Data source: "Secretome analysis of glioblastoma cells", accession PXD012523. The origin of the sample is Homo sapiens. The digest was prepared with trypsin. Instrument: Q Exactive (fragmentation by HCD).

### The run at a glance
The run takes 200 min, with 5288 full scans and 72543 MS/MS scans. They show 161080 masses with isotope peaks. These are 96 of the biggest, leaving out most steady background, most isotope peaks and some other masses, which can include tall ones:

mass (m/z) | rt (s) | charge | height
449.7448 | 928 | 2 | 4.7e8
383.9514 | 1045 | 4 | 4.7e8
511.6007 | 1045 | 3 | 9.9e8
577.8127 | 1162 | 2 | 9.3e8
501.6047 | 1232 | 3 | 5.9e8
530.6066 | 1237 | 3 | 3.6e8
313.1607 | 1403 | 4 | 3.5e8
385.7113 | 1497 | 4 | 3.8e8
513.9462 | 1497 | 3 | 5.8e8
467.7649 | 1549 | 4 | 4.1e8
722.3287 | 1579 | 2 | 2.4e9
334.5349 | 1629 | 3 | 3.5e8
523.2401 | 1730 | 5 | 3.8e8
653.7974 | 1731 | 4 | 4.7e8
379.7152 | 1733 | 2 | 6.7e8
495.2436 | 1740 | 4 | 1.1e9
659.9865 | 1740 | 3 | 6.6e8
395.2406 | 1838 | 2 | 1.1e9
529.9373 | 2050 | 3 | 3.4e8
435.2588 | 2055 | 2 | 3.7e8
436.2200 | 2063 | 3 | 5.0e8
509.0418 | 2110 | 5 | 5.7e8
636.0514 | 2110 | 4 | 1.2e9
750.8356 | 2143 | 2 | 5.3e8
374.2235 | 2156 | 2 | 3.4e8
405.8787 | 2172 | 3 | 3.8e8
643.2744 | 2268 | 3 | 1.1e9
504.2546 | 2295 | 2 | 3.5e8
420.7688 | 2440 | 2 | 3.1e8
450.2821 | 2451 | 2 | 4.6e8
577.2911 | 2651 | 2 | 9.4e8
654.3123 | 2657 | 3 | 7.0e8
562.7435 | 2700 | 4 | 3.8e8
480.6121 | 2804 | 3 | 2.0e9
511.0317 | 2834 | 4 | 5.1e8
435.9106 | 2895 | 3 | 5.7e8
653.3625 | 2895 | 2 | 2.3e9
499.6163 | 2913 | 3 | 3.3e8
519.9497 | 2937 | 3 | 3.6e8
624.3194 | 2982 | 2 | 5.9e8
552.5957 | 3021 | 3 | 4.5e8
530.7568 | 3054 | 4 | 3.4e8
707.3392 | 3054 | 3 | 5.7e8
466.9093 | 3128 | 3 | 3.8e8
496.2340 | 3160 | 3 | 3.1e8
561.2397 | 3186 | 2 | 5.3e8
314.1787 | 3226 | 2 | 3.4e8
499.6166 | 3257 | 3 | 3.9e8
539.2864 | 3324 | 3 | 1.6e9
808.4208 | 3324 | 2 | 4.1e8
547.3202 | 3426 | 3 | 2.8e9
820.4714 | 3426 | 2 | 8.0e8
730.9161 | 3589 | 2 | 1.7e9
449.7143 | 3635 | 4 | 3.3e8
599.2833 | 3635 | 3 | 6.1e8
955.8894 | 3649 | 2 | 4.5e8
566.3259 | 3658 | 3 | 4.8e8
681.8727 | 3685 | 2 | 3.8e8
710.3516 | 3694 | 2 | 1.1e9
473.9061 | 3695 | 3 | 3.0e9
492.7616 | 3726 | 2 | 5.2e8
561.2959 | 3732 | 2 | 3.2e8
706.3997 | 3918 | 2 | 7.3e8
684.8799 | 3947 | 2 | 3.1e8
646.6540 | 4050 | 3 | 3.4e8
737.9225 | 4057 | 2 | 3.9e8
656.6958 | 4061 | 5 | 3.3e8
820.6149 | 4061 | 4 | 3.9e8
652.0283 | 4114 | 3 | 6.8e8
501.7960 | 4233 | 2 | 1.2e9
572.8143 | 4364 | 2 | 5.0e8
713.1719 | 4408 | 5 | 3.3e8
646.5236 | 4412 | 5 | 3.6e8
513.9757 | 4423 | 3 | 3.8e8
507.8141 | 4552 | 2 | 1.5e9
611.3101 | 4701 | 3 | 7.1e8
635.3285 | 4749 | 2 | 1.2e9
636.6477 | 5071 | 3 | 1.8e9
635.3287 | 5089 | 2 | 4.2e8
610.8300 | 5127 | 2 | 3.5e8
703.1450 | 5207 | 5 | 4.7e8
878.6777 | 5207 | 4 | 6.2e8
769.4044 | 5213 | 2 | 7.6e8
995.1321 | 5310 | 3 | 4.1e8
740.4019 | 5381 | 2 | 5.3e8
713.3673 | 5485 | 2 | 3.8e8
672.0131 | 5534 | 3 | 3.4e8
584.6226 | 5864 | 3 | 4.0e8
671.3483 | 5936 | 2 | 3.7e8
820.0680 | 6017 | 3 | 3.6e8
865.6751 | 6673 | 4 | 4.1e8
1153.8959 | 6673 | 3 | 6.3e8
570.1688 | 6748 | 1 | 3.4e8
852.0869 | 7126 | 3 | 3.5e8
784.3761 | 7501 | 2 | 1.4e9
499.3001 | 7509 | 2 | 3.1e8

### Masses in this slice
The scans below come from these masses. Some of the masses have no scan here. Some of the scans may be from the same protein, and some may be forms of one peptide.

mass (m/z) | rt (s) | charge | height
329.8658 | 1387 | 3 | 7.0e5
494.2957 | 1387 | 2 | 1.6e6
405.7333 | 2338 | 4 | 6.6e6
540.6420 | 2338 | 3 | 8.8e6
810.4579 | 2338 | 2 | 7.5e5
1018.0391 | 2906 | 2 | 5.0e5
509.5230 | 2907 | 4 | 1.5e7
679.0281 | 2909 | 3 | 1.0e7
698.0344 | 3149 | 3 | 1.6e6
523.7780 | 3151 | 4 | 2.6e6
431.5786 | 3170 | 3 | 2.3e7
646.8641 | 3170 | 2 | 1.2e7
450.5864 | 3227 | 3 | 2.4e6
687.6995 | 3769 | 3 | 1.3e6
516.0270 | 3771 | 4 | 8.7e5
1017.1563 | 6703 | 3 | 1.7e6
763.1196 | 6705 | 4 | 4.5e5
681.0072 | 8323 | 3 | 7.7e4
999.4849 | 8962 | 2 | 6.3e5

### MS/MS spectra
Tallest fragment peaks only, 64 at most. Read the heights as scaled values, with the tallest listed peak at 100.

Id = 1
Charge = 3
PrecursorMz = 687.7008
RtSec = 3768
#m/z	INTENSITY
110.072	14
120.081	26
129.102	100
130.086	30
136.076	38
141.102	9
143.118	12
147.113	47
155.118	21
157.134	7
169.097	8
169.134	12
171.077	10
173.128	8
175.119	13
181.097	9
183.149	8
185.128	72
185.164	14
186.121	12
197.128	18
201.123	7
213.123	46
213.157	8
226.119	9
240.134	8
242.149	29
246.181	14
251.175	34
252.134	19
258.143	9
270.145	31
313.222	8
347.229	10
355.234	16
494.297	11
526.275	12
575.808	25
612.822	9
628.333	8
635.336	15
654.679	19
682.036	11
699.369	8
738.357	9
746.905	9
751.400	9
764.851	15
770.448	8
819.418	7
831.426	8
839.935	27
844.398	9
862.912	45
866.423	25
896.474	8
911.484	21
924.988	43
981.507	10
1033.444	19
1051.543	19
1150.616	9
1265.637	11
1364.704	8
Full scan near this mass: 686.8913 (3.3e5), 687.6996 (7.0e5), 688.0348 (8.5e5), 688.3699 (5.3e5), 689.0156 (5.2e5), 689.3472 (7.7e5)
Rank 1: (+26)-VSGLGEKVDVGKDQEFTVK [weak]
Source protein: Filamin-A (FLNA, P21333), if the peptide is right
Interpreted peaks: 120.08 immonium F, 129.10 y1-H2O, 130.09 y1-NH3, 147.11 y1, 173.13 int. TV-CO, 185.13 a2, 201.12 int. TV, 213.12 b2, 240.13 int. EK-H2O, 242.15 a3, 246.18 y2, 252.13 b3-H2O, 258.14 int. EK, 270.15 b3, 347.23 y3, 494.30 y4, 526.28 y9++, 575.81 y10++, 746.91 y13++, 751.40 y6, 831.43 y15-NH3++, 839.94 y15++, 866.42 y7, 896.47 y16++, 911.48 b9, 924.99 y17++, 1051.54 y9, 1150.62 y10, 1265.64 y11, 1364.70 y12

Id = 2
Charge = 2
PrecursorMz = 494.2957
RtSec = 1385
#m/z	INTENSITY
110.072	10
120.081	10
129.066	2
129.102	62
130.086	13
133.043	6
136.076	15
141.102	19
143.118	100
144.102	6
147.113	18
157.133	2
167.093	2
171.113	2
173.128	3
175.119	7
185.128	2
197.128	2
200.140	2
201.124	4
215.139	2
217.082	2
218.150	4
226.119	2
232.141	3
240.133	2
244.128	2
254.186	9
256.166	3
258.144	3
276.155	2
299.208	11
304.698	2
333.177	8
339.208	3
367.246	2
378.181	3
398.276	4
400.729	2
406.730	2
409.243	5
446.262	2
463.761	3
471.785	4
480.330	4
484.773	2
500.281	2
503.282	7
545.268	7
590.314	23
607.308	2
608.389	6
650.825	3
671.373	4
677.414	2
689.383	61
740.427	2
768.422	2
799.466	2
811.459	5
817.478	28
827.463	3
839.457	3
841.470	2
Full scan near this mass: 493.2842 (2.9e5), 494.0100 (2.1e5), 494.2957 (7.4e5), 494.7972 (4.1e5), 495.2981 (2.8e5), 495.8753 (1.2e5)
Rank 1: (cam)-IKVSGLGEK [strong]
Source protein: Filamin-A (FLNA, P21333)
Interpreted peaks: 129.10 y1-H2O, 130.09 y1-NH3, 143.12 a1, 147.11 y1, 171.11 b1, 226.12 int. VSG-H2O, 244.13 int. VSG, 258.14 y2-H2O, 276.16 y2, 299.21 b2, 333.18 y3, 398.28 b3, 400.73 y8-NH3++, 409.24 y8++, 446.26 y4, 503.28 y5, 590.31 y6, 671.37 y7-H2O, 689.38 y7, 799.47 y8-H2O, 817.48 y8, 841.47 b8

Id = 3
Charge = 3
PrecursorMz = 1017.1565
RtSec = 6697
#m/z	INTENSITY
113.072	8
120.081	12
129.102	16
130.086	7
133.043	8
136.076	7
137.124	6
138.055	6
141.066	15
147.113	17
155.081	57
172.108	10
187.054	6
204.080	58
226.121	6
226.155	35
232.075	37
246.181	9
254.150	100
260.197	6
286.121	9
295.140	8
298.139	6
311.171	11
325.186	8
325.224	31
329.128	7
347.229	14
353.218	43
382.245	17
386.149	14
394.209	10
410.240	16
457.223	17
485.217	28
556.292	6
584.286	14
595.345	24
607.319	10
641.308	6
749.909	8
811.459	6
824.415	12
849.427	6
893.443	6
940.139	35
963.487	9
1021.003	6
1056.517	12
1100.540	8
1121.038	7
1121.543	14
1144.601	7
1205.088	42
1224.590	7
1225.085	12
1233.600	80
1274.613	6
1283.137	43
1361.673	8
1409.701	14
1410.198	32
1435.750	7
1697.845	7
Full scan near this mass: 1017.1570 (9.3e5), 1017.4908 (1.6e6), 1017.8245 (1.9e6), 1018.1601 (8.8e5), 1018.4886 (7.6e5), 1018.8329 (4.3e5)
Rank 1: C(cam)APGVVGPAEADIDFDIIRNDNDTFTVK [very strong]
Source protein: Filamin-A (FLNA, P21333)
Interpreted peaks: 120.08 immonium F, 129.10 y1-H2O, 130.09 y1-NH3, 133.04 a1, 147.11 y1, 155.08 int. PG, 204.08 a2, 226.12 int. APG, 232.08 b2, 246.18 y2, 254.15 int. PGV, 298.14 int. PAE, 325.19 int. APGV, 329.13 b3, 347.23 y3, 353.22 int. PGVV, 386.15 b4, 410.24 int. PGVVG, 457.22 a5, 485.22 b5, 556.29 a6, 584.29 b6, 595.35 y5, 641.31 b7, 824.42 y7, 849.43 y14++, 940.14 y26+++, 963.49 y16++, 1021.00 y17++, 1056.52 y18++, 1121.04 y19++, 1121.54 y19++ 13C, 1205.09 y21++, 1224.59 y22-H2O++, 1225.09 y22-NH3++, 1233.60 y22++, 1274.61 y23-NH3++, 1283.14 y23++, 1409.70 y26++, 1410.20 y26++ 13C, 1435.75 y12, 1697.85 y14

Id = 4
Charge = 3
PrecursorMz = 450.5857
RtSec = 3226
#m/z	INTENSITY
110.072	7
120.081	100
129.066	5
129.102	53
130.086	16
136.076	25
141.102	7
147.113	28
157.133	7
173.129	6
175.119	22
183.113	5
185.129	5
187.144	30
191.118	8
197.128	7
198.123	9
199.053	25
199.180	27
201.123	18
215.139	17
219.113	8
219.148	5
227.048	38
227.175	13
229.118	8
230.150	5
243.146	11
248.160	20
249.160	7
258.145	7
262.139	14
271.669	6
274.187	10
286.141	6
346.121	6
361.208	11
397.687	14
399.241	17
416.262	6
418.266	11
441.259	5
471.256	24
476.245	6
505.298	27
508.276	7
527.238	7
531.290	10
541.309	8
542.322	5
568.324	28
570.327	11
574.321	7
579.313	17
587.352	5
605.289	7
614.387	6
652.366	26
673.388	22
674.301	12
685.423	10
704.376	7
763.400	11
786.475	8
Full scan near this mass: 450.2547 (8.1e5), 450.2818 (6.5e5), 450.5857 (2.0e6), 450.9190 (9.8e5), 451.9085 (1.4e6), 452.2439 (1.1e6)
Rank 1: (cam)-GKLDVQFSGLTK [moderate] / GK(cam)LDVQFSGLTK [very weak]
The doubt is over which residue is modified.
Source protein: Filamin-A (FLNA, P21333), if the peptide is right
Interpreted peaks for the leading candidate: 120.08 immonium F, 129.10 y1-H2O, 130.09 y1-NH3, 147.11 y1, 201.12 y4-NH3++, 230.15 y2-H2O, 243.15 b2, 248.16 y2, 258.15 int. SGL, 418.27 y4, 471.26 b4, 505.30 y5, 570.33 b5, 652.37 y6, 763.40 y7-NH3

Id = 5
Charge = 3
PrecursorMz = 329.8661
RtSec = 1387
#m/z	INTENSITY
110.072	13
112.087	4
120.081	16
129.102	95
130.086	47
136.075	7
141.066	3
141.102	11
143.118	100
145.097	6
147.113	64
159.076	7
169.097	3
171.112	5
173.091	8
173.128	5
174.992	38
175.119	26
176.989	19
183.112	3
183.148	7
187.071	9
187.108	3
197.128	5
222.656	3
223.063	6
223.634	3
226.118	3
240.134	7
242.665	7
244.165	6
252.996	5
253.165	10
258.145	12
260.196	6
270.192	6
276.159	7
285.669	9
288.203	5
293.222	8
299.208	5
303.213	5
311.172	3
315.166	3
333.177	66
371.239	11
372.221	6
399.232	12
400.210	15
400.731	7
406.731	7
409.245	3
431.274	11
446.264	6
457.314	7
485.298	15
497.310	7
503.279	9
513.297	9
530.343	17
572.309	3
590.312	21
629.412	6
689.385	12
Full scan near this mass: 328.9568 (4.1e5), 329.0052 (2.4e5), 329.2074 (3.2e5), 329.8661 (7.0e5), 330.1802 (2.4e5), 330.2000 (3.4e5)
The same neutral mass as scan 2, at another charge and at about the same time. Shared peaks include that scan's y1, y2, y3, y4, y5, y6, y7 and y8++.
Rank 1: (cam)-IKVSGLGEK [strong]
Source protein: Filamin-A (FLNA, P21333)
Interpreted peaks: 129.10 y1-H2O, 130.09 y1-NH3, 141.10 b2-H2O++, 143.12 a1, 147.11 y1, 159.08 int. GE-CO, 169.10 int. VS-H2O, 171.11 b1, 187.07 int. GE, 187.11 int. VS, 223.63 y4++, 258.15 y2-H2O, 276.16 y2, 299.21 b2, 315.17 y3-H2O, 333.18 y3, 400.73 y8-NH3++, 409.25 y8++, 446.26 y4, 503.28 y5, 572.31 y6-H2O, 590.31 y6, 689.39 y7

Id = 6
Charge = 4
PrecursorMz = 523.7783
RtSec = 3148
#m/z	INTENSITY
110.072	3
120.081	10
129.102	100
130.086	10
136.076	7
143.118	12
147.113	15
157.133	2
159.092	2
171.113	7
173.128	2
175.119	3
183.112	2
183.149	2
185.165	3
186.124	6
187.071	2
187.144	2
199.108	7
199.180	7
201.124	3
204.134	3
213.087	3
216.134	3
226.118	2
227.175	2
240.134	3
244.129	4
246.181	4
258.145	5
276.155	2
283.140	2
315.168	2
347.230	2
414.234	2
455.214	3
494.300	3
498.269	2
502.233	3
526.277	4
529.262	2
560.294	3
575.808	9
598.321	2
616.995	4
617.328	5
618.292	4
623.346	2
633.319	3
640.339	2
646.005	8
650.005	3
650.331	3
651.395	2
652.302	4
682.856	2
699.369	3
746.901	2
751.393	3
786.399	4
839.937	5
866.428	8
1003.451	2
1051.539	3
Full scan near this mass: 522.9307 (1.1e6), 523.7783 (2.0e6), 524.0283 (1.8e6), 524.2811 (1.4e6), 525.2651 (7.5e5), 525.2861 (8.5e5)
Rank 1: (cam)-VSGLGEKVDVGKDQEFTVK [strong]
Source protein: Filamin-A (FLNA, P21333)
Interpreted peaks: 120.08 immonium F, 129.10 a1, 130.09 y1-NH3, 143.12 int. GL-CO, 147.11 y1, 171.11 int. GL, 173.13 int. TV-CO, 183.11 int. TV-H2O, 186.12 int. GK, 187.07 int. GE, 201.12 int. TV, 216.13 a2, 226.12 b2-H2O, 240.13 int. EK-H2O, 244.13 b2, 246.18 y2, 258.15 int. EK, 283.14 b3-H2O, 315.17 int. GEK, 347.23 y3, 414.23 b4, 494.30 y4, 498.27 y13+++, 526.28 y9++, 560.29 y15+++, 575.81 y10++, 617.00 y17+++, 617.33 y17+++ 13C, 623.35 y5, 633.32 y11++, 646.01 y18+++, 682.86 y12++, 746.90 y13++, 751.39 y6, 839.94 y15++, 866.43 y7, 1051.54 y9

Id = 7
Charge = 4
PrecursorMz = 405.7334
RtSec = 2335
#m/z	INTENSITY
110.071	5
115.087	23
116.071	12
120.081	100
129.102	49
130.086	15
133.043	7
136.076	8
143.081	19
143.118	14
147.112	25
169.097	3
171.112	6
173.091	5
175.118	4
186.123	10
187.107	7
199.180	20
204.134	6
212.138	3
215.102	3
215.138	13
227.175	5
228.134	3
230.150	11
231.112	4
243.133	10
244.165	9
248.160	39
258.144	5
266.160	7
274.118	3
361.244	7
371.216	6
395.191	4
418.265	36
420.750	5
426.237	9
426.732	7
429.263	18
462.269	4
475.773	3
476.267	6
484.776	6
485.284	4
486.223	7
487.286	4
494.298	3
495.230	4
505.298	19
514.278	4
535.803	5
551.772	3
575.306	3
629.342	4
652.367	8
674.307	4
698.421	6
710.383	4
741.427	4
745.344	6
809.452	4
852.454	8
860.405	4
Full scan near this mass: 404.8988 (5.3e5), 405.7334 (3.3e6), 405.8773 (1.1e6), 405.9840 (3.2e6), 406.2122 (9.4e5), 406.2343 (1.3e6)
Rank 1: AAGKGKLDVQFSGLTK [very strong]
Source protein: Filamin-A (FLNA, P21333)
Interpreted peaks: 115.09 a2, 116.07 y2-NH3++, 120.08 immonium F, 129.10 y1-H2O, 130.09 y1-NH3, 143.08 b2, 143.12 int. GL-CO, 147.11 y1, 171.11 int. GL, 186.12 int. GK, 187.11 int. DV-CO, 215.10 int. DV, 215.14 int. LT, 228.13 int. VQ, 230.15 y2-H2O, 248.16 y2, 258.14 int. SGL, 361.24 y3, 371.22 b8++, 418.27 y4, 420.75 b9++, 475.77 b10-H2O++, 476.27 b10-NH3++, 484.78 b10++, 487.29 y5-H2O, 505.30 y5, 652.37 y6, 741.43 b8

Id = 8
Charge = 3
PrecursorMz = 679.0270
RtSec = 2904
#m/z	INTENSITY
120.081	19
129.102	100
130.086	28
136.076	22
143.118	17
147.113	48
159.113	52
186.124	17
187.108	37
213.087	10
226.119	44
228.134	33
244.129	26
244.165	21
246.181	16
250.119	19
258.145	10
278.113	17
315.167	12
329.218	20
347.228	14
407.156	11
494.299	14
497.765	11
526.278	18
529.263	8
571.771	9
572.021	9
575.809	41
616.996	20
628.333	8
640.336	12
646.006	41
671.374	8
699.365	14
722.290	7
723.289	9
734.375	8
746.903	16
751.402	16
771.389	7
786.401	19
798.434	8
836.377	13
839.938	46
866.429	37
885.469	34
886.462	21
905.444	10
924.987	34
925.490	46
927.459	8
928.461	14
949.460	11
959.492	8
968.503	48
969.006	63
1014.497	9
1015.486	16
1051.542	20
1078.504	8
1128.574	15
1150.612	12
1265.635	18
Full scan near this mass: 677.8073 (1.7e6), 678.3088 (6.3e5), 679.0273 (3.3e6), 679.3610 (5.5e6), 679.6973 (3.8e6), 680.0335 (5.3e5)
Compared with scan 6, the neutral mass is about 57.02 Da lighter. The peaks in common include that scan's y7, y9, y9++, y10++, y13++, y15++, y17+++ and y18+++. Shifted by that mass: that scan's b2 to 187.11.
Rank 1: VSGLGEKVDVGKDQEFTVK [very strong]
Source protein: Filamin-A (FLNA, P21333)
Interpreted peaks: 120.08 immonium F, 129.10 y1-H2O, 130.09 y1-NH3, 147.11 y1, 159.11 a2, 186.12 int. GK, 187.11 b2, 226.12 b3-H2O, 228.13 int. GLG, 244.13 b3, 246.18 y2, 258.15 int. EK, 315.17 int. GEK, 329.22 y3-H2O, 347.23 y3, 494.30 y4, 497.77 y8++, 526.28 y9++, 575.81 y10++, 617.00 y17+++, 646.01 y18+++, 671.37 b7, 734.38 y6-NH3, 746.90 y13++, 751.40 y6, 771.39 b15++, 839.94 y15++, 866.43 y7, 885.47 b9, 924.99 y17++, 925.49 y17++ 13C, 959.49 y18-H2O++, 968.50 y18++, 969.01 y18++ 13C, 1051.54 y9, 1150.61 y10, 1265.64 y11

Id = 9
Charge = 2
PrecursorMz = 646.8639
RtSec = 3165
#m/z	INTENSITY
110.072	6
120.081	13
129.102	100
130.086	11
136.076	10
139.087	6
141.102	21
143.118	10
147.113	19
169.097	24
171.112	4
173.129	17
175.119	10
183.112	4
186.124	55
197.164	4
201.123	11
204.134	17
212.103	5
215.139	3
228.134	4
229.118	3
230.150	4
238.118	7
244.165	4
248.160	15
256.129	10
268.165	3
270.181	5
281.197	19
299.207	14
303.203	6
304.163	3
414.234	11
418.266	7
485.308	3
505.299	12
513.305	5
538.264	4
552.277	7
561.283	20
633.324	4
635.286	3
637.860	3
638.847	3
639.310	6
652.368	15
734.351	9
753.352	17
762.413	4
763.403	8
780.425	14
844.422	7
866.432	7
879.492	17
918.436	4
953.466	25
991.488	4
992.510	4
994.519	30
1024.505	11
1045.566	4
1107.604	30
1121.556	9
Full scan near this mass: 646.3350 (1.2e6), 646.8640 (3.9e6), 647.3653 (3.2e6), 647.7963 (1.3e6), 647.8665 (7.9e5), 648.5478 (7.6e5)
Relative to scan 7, this peptide measures about 327.19 Da lighter. Shared peaks include scan 7's y1, y2, y4, y5 and y6. Moved by the same mass: scan 7's b8 to 414.23 (b4 here).
Rank 1: GKLDVQFSGLTK [very strong]
Source protein: Filamin-A (FLNA, P21333)
Interpreted peaks: 120.08 immonium F, 129.10 y1-H2O, 130.09 y1-NH3, 143.12 int. GL-CO, 147.11 y1, 169.10 b2-NH3, 171.11 int. GL, 186.12 b2, 201.12 int. LD-CO, 215.14 int. LT, 228.13 int. VQ, 229.12 int. LD, 230.15 y2-H2O, 248.16 y2, 281.20 b3-H2O, 299.21 b3, 414.23 b4, 418.27 y4, 485.31 a5, 505.30 y5, 513.31 b5, 637.86 p-H2O++, 652.37 y6, 762.41 y7-H2O, 763.40 y7-NH3, 780.43 y7, 879.49 y8, 994.52 y9, 1045.57 b10, 1107.60 y10

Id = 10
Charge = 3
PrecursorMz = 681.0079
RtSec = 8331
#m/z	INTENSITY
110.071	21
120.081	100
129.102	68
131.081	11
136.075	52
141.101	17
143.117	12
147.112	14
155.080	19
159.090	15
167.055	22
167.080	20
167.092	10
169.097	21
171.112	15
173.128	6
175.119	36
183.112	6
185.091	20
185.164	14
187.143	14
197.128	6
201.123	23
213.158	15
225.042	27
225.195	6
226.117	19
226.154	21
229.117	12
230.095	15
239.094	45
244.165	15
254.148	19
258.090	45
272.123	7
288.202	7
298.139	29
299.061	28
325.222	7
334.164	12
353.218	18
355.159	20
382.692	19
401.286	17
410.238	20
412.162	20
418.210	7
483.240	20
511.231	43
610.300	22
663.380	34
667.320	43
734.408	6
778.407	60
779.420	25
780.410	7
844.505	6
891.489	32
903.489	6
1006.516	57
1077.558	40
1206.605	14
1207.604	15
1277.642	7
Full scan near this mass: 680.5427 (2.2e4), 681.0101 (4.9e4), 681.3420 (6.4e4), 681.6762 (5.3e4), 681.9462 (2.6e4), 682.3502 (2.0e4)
Rank 1: (+26)-C(cam)APGVVGPAEADIDFDIIR [strong]
Source protein: Filamin-A (FLNA, P21333)
Interpreted peaks: 120.08 immonium F, 141.10 int. AP-CO, 155.08 int. PG, 169.10 int. AP, 175.12 y1, 201.12 int. DI-CO, 226.12 int. APG, 229.12 int. DI, 230.10 a2, 254.15 int. PGV, 258.09 b2, 272.12 int. AEA, 288.20 y2, 298.14 int. PAE, 353.22 int. PGVV, 355.16 int. GPAE, 401.29 y3, 410.24 int. PGVVG, 412.16 b4, 483.24 a5, 511.23 b5, 610.30 b6, 663.38 y5, 667.32 b7, 778.41 y6, 891.49 y7, 1006.52 y8, 1077.56 y9, 1206.61 y10, 1207.60 y10 13C, 1277.64 y11

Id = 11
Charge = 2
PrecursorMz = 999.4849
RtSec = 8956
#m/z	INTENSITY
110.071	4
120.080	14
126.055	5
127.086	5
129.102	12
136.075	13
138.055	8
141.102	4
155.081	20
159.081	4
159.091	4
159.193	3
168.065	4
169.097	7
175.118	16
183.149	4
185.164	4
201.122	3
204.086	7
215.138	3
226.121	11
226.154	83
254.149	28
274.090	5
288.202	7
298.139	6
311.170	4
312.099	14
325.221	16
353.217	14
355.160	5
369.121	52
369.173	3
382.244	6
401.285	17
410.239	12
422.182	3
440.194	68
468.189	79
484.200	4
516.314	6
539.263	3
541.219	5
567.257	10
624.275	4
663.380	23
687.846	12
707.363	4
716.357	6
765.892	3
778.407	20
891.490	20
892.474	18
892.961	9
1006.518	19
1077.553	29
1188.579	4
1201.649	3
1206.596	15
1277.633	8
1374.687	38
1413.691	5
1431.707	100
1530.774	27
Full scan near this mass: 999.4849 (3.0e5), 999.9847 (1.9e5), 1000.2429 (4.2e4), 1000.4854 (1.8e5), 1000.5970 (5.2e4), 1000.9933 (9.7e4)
Relative to scan 10, the neutral mass is about 43.05 Da lighter. Recurring here: that scan's y3, y5, y6, y7, y8, y9, y10 and y11. Moved by the same mass: that scan's b4 to 369.12, b5 to 468.19, b6 to 567.26, b7 to 624.28.
Rank 1: C(pyrocam)APGVVGPAEADIDFDIIR [moderate]
Source protein: Filamin-A (FLNA, P21333), if the peptide is right
Interpreted peaks: 120.08 immonium F, 127.09 int. PG-CO, 141.10 int. AP-CO, 155.08 int. PG, 169.10 int. AP, 175.12 y1, 254.15 int. PGV, 288.20 y2, 298.14 int. PAE, 312.10 b3, 353.22 int. PGVV, 355.16 int. GPAE, 369.12 b4, 369.17 int. PAEA, 401.29 y3, 410.24 int. PGVVG, 440.19 a5, 468.19 b5, 484.20 int. PAEAD, 516.31 y4, 539.26 a6, 567.26 b6, 624.28 b7, 663.38 y5, 687.85 y12++, 716.36 y13++, 765.89 y14++, 778.41 y6, 891.49 y7, 1006.52 y8, 1077.55 y9, 1188.58 y10-H2O, 1206.60 y10, 1277.63 y11, 1374.69 y12, 1413.69 y13-H2O, 1431.71 y13, 1530.77 y14

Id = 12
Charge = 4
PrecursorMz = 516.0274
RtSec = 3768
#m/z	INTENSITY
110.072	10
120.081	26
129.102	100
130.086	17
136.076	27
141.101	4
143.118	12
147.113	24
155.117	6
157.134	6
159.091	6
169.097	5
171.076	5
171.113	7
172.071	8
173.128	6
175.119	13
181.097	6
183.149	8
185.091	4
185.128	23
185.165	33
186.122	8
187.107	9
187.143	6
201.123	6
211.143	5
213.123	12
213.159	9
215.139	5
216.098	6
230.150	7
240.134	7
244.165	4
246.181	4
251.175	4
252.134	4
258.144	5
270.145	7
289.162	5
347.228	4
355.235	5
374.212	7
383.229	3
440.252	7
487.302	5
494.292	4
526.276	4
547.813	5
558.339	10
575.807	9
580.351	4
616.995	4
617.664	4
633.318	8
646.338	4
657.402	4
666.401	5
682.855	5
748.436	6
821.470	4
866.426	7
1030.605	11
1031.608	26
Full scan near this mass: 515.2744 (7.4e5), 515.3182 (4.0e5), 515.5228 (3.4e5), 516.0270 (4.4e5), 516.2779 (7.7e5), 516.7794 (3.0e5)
Relative to scan 8, this peptide measures about 26.02 Da heavier. The peaks in common include that scan's y1, y2, y3, y4, y7, y9++, y10++ and y17+++. Shifted by that mass: scan 8's b2 to 213.12, b3 to 270.15.
Rank 1: (+26)-VSGLGEKVDVGKDQEFTVK [moderate]
Source protein: Filamin-A (FLNA, P21333), if the peptide is right
Interpreted peaks: 120.08 immonium F, 129.10 y1-H2O, 130.09 y1-NH3, 147.11 y1, 185.13 a2, 213.12 b2, 240.13 int. SGL-H2O, 246.18 y2, 252.13 b3-H2O, 258.14 int. SGL, 270.15 b3, 347.23 y3, 355.24 a4, 383.23 b4, 440.25 b5, 494.29 y4, 526.28 y9++, 575.81 y10++, 617.00 y17+++, 633.32 y11++, 682.86 y12++, 866.43 y7

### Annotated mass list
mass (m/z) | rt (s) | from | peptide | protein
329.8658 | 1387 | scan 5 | (cam)-IKVSGLGEK | FLNA
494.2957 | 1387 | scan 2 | (cam)-IKVSGLGEK | FLNA
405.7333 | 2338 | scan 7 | AAGKGKLDVQFSGLTK | FLNA
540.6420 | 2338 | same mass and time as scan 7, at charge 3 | AAGKGKLDVQFSGLTK | FLNA
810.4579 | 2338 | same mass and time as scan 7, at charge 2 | AAGKGKLDVQFSGLTK | FLNA
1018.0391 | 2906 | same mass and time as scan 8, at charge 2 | VSGLGEKVDVGKDQEFTVK | FLNA
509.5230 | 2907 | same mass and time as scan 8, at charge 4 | VSGLGEKVDVGKDQEFTVK | FLNA
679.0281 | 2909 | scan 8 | VSGLGEKVDVGKDQEFTVK | FLNA
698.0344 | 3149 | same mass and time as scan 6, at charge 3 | (cam)-VSGLGEKVDVGKDQEFTVK | FLNA
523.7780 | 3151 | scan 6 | (cam)-VSGLGEKVDVGKDQEFTVK | FLNA
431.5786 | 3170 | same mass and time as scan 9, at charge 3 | GKLDVQFSGLTK | FLNA
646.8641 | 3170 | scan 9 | GKLDVQFSGLTK | FLNA
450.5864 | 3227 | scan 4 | (cam)-GKLDVQFSGLTK (uncertain) | FLNA, if the peptide is right
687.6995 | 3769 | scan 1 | (+26)-VSGLGEKVDVGKDQEFTVK (uncertain) | FLNA, if the peptide is right
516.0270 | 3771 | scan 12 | (+26)-VSGLGEKVDVGKDQEFTVK (uncertain) | FLNA, if the peptide is right
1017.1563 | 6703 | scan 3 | C(cam)APGVVGPAEADIDFDIIRNDNDTFTVK | FLNA
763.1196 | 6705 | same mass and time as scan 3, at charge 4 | C(cam)APGVVGPAEADIDFDIIRNDNDTFTVK | FLNA
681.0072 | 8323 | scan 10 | (+26)-C(cam)APGVVGPAEADIDFDIIR | FLNA
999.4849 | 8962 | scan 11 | C(pyrocam)APGVVGPAEADIDFDIIR (uncertain) | FLNA, if the peptide is right

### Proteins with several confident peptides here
- Scans 2, 3, 5, 6, 7, 8, 9 and 10: 6 peptides of Filamin-A (FLNA, P21333). These scans cover residues 810-837, 901-916 and 974-994 of its 2647 residues. Scans 1, 4, 11 and 12 may belong here too.